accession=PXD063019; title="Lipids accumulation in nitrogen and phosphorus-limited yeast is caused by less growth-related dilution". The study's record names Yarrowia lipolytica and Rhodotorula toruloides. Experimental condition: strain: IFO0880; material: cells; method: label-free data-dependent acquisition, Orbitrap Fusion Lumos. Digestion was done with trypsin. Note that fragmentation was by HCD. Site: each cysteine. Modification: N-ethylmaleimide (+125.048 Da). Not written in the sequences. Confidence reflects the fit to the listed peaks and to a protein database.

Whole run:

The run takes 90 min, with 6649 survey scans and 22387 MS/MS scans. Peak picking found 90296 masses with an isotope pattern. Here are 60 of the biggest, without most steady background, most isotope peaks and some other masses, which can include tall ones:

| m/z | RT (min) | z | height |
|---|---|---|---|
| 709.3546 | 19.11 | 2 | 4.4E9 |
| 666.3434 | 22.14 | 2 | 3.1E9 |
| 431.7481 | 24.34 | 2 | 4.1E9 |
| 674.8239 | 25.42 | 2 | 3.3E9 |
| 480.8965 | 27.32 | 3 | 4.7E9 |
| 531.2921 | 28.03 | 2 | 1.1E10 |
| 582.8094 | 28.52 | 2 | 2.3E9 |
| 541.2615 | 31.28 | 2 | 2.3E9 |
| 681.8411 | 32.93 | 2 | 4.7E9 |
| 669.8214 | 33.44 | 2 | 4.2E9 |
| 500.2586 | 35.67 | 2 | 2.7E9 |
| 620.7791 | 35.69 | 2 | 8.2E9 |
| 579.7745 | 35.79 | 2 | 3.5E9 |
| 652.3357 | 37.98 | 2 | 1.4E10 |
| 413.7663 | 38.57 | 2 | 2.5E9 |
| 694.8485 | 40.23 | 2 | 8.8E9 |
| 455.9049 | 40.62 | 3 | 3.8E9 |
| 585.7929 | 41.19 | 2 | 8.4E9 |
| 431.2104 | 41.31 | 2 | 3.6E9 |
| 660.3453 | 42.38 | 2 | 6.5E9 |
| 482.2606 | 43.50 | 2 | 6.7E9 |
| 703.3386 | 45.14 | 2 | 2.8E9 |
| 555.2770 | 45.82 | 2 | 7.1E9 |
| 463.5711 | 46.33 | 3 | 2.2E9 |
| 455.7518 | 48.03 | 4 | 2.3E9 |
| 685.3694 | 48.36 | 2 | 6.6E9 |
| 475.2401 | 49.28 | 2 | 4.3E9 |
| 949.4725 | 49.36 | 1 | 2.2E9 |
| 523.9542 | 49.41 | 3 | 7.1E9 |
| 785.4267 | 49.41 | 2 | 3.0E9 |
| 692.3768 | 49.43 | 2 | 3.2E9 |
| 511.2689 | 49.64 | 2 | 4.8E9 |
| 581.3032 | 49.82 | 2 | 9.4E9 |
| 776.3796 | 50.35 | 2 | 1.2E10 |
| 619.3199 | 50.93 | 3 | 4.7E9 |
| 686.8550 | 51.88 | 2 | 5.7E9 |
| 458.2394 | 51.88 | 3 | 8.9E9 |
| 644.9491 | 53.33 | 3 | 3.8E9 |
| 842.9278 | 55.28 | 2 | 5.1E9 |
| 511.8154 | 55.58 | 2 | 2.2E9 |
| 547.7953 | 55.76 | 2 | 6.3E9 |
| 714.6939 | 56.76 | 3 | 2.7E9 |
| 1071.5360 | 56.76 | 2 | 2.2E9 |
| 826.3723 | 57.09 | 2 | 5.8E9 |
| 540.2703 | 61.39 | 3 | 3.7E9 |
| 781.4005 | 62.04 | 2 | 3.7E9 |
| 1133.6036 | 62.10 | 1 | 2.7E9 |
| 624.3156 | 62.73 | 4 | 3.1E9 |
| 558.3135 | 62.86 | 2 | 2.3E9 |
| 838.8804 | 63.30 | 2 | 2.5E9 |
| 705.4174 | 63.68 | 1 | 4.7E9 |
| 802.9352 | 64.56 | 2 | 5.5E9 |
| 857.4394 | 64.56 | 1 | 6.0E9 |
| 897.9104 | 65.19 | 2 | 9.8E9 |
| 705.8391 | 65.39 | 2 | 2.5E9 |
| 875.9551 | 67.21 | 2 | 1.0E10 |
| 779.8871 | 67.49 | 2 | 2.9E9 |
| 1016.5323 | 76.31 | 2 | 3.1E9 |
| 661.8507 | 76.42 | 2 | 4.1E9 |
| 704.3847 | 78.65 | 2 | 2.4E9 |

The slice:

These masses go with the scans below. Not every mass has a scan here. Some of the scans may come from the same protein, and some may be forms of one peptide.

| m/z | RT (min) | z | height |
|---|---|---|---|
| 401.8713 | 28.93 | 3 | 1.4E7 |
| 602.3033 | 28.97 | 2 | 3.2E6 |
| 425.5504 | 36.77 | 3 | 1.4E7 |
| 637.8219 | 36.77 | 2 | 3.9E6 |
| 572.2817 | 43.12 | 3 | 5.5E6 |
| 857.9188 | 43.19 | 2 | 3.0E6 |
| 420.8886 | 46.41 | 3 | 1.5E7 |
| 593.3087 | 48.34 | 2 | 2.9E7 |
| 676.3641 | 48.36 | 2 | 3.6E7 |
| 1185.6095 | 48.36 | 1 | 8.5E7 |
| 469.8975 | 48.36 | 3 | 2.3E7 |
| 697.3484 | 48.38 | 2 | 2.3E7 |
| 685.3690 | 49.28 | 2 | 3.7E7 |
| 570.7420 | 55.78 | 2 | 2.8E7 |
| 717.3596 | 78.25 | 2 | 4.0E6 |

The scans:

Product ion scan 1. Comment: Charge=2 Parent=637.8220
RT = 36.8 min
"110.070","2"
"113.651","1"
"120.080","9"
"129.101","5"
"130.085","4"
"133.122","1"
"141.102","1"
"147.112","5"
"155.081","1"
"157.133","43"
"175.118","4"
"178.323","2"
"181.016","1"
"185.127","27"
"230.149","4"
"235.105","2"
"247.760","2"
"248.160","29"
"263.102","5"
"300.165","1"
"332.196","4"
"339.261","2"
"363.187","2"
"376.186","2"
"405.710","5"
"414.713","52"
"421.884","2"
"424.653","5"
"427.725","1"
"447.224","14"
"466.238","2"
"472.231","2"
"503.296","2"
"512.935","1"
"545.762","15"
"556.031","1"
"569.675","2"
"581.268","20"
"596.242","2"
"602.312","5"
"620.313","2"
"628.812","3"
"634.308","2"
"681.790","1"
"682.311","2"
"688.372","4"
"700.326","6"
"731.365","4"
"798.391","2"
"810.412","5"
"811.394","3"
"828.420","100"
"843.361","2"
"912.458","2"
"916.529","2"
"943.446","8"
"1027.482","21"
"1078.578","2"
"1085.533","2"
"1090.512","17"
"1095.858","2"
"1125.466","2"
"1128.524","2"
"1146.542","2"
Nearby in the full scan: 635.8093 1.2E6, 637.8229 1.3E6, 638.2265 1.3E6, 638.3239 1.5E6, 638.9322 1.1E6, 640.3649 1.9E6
Possible sequences:
1. AIFDPPRDDTK (confidence 99%)
Explained peaks:
120.080,immonium F
129.101,y1-18
130.085,y1-17
147.112,y1
157.133,a2
185.127,b2
230.149,y2-18
235.105,FD-28 internal
248.160,y2
263.102,FD internal
332.196,b3
363.187,y3
376.186,IFD internal
405.710,y7-18^2
414.713,y7^2
447.224,b4
466.238,DPPR internal
472.231,y8^2
545.762,y9^2
581.268,PPRDD internal
628.812,prec-18^2
634.308,y5
682.311,PPRDDT internal
731.365,y6
810.412,y7-18
811.394,y7-17
828.420,y7
912.458,b8
943.446,y8
1027.482,b9
1090.512,y9
1128.524,b10

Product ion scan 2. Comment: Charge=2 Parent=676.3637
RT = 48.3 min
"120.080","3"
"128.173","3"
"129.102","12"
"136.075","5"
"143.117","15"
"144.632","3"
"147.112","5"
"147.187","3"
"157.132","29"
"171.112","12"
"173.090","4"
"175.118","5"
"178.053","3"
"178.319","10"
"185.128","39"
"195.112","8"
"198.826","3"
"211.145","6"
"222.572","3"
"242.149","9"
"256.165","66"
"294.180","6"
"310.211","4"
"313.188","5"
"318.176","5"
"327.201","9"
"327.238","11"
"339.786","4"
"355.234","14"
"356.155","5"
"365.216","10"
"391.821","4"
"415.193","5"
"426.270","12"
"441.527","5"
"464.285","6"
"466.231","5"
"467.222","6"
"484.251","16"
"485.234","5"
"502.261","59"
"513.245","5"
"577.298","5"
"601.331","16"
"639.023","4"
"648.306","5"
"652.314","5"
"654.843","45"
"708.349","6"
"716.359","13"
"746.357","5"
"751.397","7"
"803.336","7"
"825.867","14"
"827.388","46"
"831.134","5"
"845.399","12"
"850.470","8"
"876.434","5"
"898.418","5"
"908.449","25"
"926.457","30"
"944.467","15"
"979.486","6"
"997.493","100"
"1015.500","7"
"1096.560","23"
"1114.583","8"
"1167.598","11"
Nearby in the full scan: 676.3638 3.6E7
Possible sequences:
1. ALAVAVE[Dehydrated]DVPSGNK (confidence 85%)
Explained peaks:
129.102,y1-18
143.117,AV-28 internal
147.112,y1
157.132,a2
171.112,AV internal
185.128,b2
242.149,AVA internal
256.165,b3
318.176,y3
327.238,a4
355.234,b4
356.155,PSGN internal
426.270,b5
484.251,y5-18
485.234,y5-17
502.261,y5
601.331,y6
716.359,y7
751.397,b8
827.388,y8
850.470,b9
908.449,y9-18
926.457,y9
979.486,y10-18
997.493,y10
1096.560,y11
1167.598,y12

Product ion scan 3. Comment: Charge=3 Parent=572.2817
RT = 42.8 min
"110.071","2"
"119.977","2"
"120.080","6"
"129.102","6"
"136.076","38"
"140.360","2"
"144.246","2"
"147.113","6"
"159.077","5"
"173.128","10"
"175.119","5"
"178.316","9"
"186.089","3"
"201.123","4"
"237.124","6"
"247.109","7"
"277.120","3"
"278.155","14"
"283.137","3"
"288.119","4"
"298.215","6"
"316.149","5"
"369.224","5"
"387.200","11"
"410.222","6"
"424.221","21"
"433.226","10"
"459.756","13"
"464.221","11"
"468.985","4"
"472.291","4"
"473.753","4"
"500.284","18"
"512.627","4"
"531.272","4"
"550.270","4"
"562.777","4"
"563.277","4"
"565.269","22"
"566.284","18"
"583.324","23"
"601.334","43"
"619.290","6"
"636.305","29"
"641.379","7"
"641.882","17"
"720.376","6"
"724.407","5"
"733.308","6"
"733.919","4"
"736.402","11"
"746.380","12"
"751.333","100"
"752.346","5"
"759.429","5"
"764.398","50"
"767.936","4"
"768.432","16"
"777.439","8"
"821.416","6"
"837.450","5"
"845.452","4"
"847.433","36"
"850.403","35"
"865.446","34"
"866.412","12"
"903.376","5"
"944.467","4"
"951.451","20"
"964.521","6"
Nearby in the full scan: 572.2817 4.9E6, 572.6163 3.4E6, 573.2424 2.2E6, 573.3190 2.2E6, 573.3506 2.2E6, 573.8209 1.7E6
Possible sequences:
1. RTEITYTVDATGEMK (confidence 99%)
Explained peaks:
129.102,y1-18
136.076,immonium Y
147.113,y1
159.077,TG internal
173.128,TV-28 internal
201.123,TV internal
278.155,y2
283.137,y5^2
288.119,DAT internal
316.149,TVD internal
387.200,b3
424.221,b7-18^2
433.226,b7^2
464.221,y4
472.291,a4
473.753,b8-18^2
500.284,b4
531.272,b9-18^2
565.269,y5
566.284,prec-18^3
583.324,b5-18
601.334,b5
636.305,y6
736.402,a6
746.380,b6-18
751.333,y7
764.398,b6
837.450,a7
847.433,b7-18
850.403,y8
865.446,b7
951.451,y9
964.521,b8

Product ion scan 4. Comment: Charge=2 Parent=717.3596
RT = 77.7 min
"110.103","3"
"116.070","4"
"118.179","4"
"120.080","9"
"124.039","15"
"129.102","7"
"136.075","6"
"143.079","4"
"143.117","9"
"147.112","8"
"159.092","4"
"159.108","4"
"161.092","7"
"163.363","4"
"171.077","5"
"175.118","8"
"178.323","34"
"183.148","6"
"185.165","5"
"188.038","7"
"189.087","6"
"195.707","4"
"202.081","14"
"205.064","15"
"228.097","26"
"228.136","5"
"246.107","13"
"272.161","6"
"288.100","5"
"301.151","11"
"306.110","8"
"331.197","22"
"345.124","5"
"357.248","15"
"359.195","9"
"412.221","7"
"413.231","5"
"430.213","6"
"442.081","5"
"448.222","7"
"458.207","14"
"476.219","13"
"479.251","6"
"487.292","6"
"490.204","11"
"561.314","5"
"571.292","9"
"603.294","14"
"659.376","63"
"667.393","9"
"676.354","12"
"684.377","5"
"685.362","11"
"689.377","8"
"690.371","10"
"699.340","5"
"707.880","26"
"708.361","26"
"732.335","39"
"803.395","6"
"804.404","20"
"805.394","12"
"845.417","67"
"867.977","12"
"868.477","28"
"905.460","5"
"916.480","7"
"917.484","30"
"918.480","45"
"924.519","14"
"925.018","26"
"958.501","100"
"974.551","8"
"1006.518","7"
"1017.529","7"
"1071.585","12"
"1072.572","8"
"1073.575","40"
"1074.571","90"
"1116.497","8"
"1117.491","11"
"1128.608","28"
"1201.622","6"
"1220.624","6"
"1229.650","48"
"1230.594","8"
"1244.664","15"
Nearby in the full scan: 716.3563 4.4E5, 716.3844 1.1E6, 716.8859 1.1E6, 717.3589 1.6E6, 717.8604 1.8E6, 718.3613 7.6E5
Possible sequences:
1. GM[Oxidation]TGIIIELCSR (confidence 99%)
Explained peaks:
175.118,y1
205.064,b2
272.161,TGI internal
288.100,b3-18
306.110,b3
345.124,b4-18
412.221,b5-64
448.222,a5
458.207,b5-18
476.219,b5
490.204,y3
571.292,b6-18
603.294,y4
684.377,b7-18
685.362,prec-64^2
708.361,prec-18^2
732.335,y5
845.417,y6
958.501,y7
1071.585,y8
1128.608,y9
1229.650,y10
Further peaks fit a co-eluting peptide: STGIGVLDAMEPLK (2+, m/z 715.88): y1 147.112, b2 189.087, b3 246.107, y3 357.248, b4 359.195, y7 803.395, y8 916.480, y10 1072.572

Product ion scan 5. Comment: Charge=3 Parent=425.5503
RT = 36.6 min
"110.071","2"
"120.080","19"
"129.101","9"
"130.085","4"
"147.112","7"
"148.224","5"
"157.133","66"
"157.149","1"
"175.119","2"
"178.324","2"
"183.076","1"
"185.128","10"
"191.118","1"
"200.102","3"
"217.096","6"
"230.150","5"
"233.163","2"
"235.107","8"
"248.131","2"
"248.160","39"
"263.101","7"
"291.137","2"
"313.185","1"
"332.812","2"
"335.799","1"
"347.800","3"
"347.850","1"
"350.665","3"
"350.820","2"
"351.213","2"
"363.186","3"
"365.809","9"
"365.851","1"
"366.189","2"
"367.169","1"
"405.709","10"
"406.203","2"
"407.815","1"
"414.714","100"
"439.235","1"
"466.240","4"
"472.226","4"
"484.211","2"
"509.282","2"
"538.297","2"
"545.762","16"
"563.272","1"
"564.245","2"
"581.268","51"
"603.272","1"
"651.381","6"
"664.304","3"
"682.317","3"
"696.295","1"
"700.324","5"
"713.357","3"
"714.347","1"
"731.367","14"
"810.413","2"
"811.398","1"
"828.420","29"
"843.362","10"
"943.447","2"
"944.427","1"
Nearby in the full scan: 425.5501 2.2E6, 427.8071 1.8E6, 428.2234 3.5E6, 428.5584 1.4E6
The same neutral mass as scan 1, at another charge and at about the same time. The peaks in common include that scan's y2, y3, y6, y7, y7^2, y8, y8^2 and y9^2.
Possible sequences:
1. AIFDPPRDDTK (confidence 99%)
Explained peaks:
120.080,immonium F
129.101,y1-18
130.085,y1-17
147.112,y1
157.133,a2
185.128,b2
230.150,y2-18
235.107,FD-28 internal
248.160,y2
263.101,FD internal
351.213,PPR internal
363.186,y3
366.189,y6^2
405.709,y7-18^2
406.203,y7-17^2
414.714,y7^2
466.240,DPPR internal
472.226,y8^2
484.211,PRDD internal
545.762,y9^2
581.268,PPRDD internal
682.317,PPRDDT internal
713.357,y6-18
714.347,y6-17
731.367,y6
810.413,y7-18
811.398,y7-17
828.420,y7
943.447,y8

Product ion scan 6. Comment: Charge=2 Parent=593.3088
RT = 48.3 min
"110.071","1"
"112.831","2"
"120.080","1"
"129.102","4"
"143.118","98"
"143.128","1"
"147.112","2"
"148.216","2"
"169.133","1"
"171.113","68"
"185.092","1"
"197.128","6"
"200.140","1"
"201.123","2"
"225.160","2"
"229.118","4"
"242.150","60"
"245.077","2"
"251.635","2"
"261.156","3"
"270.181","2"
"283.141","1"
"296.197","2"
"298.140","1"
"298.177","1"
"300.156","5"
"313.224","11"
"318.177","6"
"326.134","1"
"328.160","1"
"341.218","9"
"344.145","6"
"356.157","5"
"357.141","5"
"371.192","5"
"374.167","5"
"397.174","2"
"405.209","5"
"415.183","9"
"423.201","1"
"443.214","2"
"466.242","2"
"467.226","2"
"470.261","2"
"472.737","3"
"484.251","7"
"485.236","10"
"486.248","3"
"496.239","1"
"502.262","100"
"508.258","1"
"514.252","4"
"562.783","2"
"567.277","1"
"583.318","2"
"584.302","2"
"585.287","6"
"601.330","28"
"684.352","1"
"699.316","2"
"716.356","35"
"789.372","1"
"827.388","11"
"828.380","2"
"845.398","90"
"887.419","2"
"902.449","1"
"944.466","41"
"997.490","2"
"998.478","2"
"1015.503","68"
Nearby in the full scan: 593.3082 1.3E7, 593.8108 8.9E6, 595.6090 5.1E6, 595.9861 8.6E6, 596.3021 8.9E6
Relative to scan 2, the neutral mass is about 166.11 Da lighter. The two peak together, so the shorter may have broken off the longer in the ion source. Recurring here: scan 2's y1, y3, y5, y6 and y7. Moved by the same mass: that scan's b8 to 585.287 (b6 here), b9 to 684.352 (b7 here).
Possible sequences:
1. AVAVEDVPSGNK (confidence 99%)
Explained peaks:
129.102,y1-18
143.118,a2
147.112,y1
169.133,VP-28 internal
171.113,b2
185.092,PS internal
197.128,VP internal
201.123,VE-28 internal
229.118,VE internal
242.150,b3
245.077,ED internal
261.156,y2
270.181,VAV internal
300.156,AVE internal
313.224,a4
318.177,y3
326.134,VED-18 internal
341.218,b4
344.145,VED internal
356.157,PSGN internal
405.209,y4
415.183,AVED internal
423.201,y8^2
443.214,VEDV internal
470.261,b5
472.737,y9^2
484.251,y5-18
485.236,y5-17
502.262,y5
508.258,y10^2
567.277,b6-18
583.318,y6-18
584.302,prec-18^2
585.287,b6
601.330,y6
684.352,b7
716.356,y7
827.388,y8-18
828.380,y8-17
845.398,y8
944.466,y9
997.490,y10-18
998.478,y10-17
1015.503,y10

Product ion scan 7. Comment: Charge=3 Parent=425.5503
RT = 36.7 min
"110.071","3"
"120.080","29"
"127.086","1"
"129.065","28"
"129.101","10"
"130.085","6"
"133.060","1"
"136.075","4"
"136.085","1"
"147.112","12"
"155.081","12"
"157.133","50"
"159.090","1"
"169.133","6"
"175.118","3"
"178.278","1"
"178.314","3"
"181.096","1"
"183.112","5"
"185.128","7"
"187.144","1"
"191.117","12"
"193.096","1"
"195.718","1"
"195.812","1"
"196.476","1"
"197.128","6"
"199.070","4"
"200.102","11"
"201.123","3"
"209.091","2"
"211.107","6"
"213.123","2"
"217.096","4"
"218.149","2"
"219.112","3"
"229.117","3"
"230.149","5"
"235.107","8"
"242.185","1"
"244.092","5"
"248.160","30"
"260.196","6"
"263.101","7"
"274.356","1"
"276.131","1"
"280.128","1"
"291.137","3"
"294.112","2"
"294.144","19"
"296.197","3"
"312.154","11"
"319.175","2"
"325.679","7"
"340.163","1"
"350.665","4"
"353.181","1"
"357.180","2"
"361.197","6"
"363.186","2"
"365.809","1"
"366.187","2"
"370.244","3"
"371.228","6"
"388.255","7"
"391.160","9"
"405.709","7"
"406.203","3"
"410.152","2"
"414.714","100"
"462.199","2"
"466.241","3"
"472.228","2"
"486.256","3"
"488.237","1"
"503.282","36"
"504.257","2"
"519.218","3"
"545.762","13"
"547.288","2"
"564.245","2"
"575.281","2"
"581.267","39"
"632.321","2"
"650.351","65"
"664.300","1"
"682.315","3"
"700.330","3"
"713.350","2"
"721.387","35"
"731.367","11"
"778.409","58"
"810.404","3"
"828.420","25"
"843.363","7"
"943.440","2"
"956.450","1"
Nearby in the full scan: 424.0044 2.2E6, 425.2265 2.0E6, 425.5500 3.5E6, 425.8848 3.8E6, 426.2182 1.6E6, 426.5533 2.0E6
The same precursor as scan 5 and at about the same time. The peaks in common include scan 5's y3, y6, y6^2, y7, y7^2, y8, y8^2 and y9^2.
Possible sequences:
1. AIFDPPRDDTK (confidence 99%)
Explained peaks:
120.080,immonium F
129.101,y1-18
130.085,y1-17
147.112,y1
157.133,a2
185.128,b2
230.149,y2-18
248.160,y2
357.180,y6-18^2
363.186,y3
366.187,y6^2
405.709,y7-18^2
406.203,y7-17^2
414.714,y7^2
466.241,DPPR internal
472.228,y8^2
545.762,y9^2
581.267,PPRDD internal
682.315,PPRDDT internal
713.350,y6-18
731.367,y6
810.404,y7-18
828.420,y7
943.440,y8

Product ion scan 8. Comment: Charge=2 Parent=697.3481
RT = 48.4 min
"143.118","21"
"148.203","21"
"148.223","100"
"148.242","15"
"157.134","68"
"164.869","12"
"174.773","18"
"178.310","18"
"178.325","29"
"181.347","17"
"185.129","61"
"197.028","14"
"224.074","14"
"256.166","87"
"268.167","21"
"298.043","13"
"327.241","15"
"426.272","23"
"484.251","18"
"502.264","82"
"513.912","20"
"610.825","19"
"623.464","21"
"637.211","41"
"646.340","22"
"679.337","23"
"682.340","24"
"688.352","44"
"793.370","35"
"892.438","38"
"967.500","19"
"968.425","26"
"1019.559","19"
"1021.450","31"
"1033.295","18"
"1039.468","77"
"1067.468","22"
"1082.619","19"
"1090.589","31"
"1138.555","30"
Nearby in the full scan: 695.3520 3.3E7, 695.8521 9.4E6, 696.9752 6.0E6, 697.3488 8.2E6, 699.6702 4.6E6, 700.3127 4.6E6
Possible sequences:
1. ALAVAVEDVPSGNK with an aluminium ion in place of three protons (+23.958 Da); the site is not settled (confidence 40%)
Explained peaks:
157.134,a2
185.129,b2
256.166,b3
426.272,b5
484.251,y5-18
502.264,y5
688.352,prec-18^2
793.370,b8
892.438,b9
968.425,y9
1021.450,y10-18
1039.468,y10

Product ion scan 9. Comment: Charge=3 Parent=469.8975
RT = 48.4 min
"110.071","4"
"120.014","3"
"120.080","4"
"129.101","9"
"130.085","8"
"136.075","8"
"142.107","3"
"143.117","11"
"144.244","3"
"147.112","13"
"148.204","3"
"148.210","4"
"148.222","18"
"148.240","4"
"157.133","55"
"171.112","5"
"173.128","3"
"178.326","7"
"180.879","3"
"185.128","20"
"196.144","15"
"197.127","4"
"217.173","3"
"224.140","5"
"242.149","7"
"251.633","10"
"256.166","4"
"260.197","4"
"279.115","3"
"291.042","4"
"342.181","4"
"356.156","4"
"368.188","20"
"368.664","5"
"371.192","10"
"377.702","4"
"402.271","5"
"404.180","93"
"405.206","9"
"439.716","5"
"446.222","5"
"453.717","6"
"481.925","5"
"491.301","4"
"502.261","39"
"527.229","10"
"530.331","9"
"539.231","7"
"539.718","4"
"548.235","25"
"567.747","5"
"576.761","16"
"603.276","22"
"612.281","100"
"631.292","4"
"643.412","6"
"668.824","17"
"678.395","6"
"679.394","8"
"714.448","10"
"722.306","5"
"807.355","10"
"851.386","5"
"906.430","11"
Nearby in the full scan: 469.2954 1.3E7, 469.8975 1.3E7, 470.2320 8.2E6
Compared with scan 2, this peptide measures about 55.96 Da heavier. Shared peaks include that scan's b2, b3, y1 and y5. Moved by the same mass: scan 2's b8 to 807.355, b9 to 906.430.
Possible sequences:
1. ALAVAVEDVPSGNK and a calcium ion in place of two protons (+37.947 Da), position not fixed by the fragments (confidence 90%)
Explained peaks:
129.101,y1-18
130.085,y1-17
143.117,AV-28 internal
147.112,y1
157.133,a2
171.112,AV internal
185.128,b2
197.127,VP internal
242.149,AVA internal
251.633,y5^2
256.166,b3
356.156,PSGN internal
405.206,y4
502.261,y5
527.229,y10^2
576.761,y11^2
603.276,y12-18^2
612.281,y12^2
668.824,y13^2
807.355,b8
906.430,b9

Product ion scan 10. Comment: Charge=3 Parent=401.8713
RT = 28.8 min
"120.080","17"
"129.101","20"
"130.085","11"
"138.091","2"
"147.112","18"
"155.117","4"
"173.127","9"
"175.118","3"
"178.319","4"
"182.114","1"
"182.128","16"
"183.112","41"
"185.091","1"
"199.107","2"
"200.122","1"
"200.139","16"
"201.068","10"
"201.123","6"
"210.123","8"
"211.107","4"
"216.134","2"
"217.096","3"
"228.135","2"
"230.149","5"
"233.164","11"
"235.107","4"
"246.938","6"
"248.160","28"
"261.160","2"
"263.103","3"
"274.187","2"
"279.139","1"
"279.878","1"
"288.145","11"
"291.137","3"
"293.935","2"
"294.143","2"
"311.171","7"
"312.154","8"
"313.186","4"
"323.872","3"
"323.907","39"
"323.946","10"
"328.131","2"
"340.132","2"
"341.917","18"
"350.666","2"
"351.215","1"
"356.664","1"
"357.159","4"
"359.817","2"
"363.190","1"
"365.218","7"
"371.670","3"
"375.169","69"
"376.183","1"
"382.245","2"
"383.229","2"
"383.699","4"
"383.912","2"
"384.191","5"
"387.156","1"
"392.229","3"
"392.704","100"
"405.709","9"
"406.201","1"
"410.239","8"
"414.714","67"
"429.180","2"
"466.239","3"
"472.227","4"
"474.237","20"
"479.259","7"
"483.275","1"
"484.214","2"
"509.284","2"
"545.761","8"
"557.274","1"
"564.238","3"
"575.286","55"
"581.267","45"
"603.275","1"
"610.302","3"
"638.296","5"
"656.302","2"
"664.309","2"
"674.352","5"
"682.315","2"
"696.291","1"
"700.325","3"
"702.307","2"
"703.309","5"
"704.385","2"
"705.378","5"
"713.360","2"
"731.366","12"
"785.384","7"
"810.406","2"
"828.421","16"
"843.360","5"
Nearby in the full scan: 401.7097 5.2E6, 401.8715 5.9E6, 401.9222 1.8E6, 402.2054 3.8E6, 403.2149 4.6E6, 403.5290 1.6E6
Compared with scan 5, this peptide measures about 71.04 Da lighter. The peaks in common include that scan's y1, y2, y3, y6, y7, y7^2, y8^2 and y9^2.
Possible sequences:
1. IFDPPRDDTK (confidence 99%)
Explained peaks:
120.080,immonium F
129.101,y1-18
130.085,y1-17
147.112,y1
230.149,y2-18
233.164,a2
248.160,y2
261.160,b2
351.215,PPR internal
363.190,y3
376.183,b3
405.709,y7-18^2
406.201,y7-17^2
414.714,y7^2
466.239,DPPR internal
472.227,y8^2
484.214,PRDD internal
545.761,y9^2
581.267,PPRDD internal
682.315,PPRDDT internal
713.360,y6-18
731.366,y6
810.406,y7-18
828.421,y7

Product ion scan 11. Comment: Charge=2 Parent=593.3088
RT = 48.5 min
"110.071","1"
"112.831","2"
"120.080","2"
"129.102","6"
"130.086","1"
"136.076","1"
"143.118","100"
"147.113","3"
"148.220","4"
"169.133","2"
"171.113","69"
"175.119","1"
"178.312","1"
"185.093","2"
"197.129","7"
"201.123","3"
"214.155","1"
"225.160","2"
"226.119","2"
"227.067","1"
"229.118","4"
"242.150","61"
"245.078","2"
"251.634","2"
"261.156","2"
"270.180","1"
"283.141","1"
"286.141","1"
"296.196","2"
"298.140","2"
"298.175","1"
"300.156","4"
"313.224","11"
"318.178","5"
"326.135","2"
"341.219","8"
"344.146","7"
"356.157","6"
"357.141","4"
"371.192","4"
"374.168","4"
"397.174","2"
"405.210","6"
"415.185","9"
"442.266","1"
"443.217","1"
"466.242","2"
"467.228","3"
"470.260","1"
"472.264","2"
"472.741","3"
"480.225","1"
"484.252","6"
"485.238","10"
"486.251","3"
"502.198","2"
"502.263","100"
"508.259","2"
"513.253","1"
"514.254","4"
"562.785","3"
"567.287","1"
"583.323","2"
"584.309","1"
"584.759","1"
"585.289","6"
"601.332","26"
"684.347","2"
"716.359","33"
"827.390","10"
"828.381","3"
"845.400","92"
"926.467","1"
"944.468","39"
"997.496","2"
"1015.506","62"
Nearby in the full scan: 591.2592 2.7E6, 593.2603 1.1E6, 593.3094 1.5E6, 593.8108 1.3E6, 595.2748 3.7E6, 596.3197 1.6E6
The same precursor as scan 6 and at about the same time. Shared peaks include scan 6's y5, y6, y7, y8, y9, y9^2, y10 and y10^2.
Possible sequences:
1. AVAVEDVPSGNK (confidence 99%)
Explained peaks:
129.102,y1-18
130.086,y1-17
143.118,a2
147.113,y1
169.133,VP-28 internal
171.113,b2
185.093,PS internal
197.129,VP internal
201.123,VE-28 internal
214.155,a3
227.067,ED-18 internal
229.118,VE internal
242.150,b3
245.078,ED internal
261.156,y2
270.180,VAV internal
300.156,AVE internal
313.224,a4
318.178,y3
326.135,VED-18 internal
341.219,b4
344.146,VED internal
356.157,PSGN internal
405.210,y4
415.185,AVED internal
442.266,a5
443.217,VEDV internal
470.260,b5
472.741,y9^2
484.252,y5-18
485.238,y5-17
502.263,y5
508.259,y10^2
583.323,y6-18
584.309,prec-18^2
585.289,b6
601.332,y6
716.359,y7
827.390,y8-18
828.381,y8-17
845.400,y8
926.467,y9-18
944.468,y9
997.496,y10-18
1015.506,y10

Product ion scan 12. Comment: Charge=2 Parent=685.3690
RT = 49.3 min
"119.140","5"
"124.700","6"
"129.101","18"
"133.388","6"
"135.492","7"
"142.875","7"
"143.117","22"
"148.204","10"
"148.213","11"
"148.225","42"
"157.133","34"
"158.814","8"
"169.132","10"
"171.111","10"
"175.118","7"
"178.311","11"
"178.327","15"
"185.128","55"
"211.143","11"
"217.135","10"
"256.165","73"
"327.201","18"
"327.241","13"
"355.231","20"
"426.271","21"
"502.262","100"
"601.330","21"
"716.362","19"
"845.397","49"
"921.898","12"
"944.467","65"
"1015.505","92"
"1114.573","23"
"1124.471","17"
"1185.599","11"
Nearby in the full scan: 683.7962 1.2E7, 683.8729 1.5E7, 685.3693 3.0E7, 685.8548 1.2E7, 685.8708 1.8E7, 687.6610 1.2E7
Against scan 2, the neutral mass is about 18.01 Da heavier. The peaks in common include scan 2's b2, b3, b4, b5, y5, y6 and y7. Shifted by that mass: scan 2's y8 to 845.397, y9 to 944.467, y10 to 1015.505, y11 to 1114.573, y12 to 1185.599.
Possible sequences:
1. ALAVAVEDVPSGNK (confidence 99%)
Explained peaks:
129.101,y1-18
143.117,AV-28 internal
157.133,a2
171.111,AV internal
185.128,b2
256.165,b3
327.241,a4
355.231,b4
426.271,b5
502.262,y5
601.330,y6
716.362,y7
845.397,y8
944.467,y9
1015.505,y10
1114.573,y11
1185.599,y12

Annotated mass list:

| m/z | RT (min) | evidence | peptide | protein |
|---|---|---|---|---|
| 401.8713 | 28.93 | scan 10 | IFDPPRDDTK | Plasma membrane ATPase (A0A0K3C9M6) |
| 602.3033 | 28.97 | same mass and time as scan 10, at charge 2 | IFDPPRDDTK | Plasma membrane ATPase (A0A0K3C9M6) |
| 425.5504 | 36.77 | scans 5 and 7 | AIFDPPRDDTK | Plasma membrane ATPase (A0A0K3C9M6) |
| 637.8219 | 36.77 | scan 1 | AIFDPPRDDTK | Plasma membrane ATPase (A0A0K3C9M6) |
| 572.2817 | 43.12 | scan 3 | RTEITYTVDATGEMK | Plasma membrane ATPase (A0A0K3C9M6) |
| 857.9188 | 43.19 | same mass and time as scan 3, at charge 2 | RTEITYTVDATGEMK | Plasma membrane ATPase (A0A0K3C9M6) |
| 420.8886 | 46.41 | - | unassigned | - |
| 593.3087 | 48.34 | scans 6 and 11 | AVAVEDVPSGNK | Plasma membrane ATPase (A0A0K3C9M6) |
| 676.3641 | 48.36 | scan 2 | ALAVAVE[Dehydrated]DVPSGNK | Plasma membrane ATPase (A0A0K3C9M6) |
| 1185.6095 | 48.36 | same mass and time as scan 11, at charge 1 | AVAVEDVPSGNK | Plasma membrane ATPase (A0A0K3C9M6) |
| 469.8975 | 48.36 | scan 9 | ALAVAVEDVPSGNK plus a calcium ion in place of two protons (+37.947 Da), site not determined | Plasma membrane ATPase (A0A0K3C9M6) |
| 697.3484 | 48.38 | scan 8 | ALAVAVEDVPSGNK with an aluminium ion in place of three protons (+23.958 Da); the site is not settled (only a guess) | Plasma membrane ATPase (A0A0K3C9M6), if the peptide is right |
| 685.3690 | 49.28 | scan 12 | ALAVAVEDVPSGNK | Plasma membrane ATPase (A0A0K3C9M6) |
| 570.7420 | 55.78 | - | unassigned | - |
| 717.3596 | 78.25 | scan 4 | GM[Oxidation]TGIIIELCSR | Plasma membrane ATPase (A0A0K3C9M6) |

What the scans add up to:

- Scans 1, 2, 3, 4, 5, 6, 7, 9, 10, 11 and 12: 6 peptides of Plasma membrane ATPase (FGENESH: predicted gene_4.96, A0A0K3C9M6). These scans cover residues 481-495, 500-511, 535-548 and 562-572 of its 1001 residues. Scan 8 may belong here too.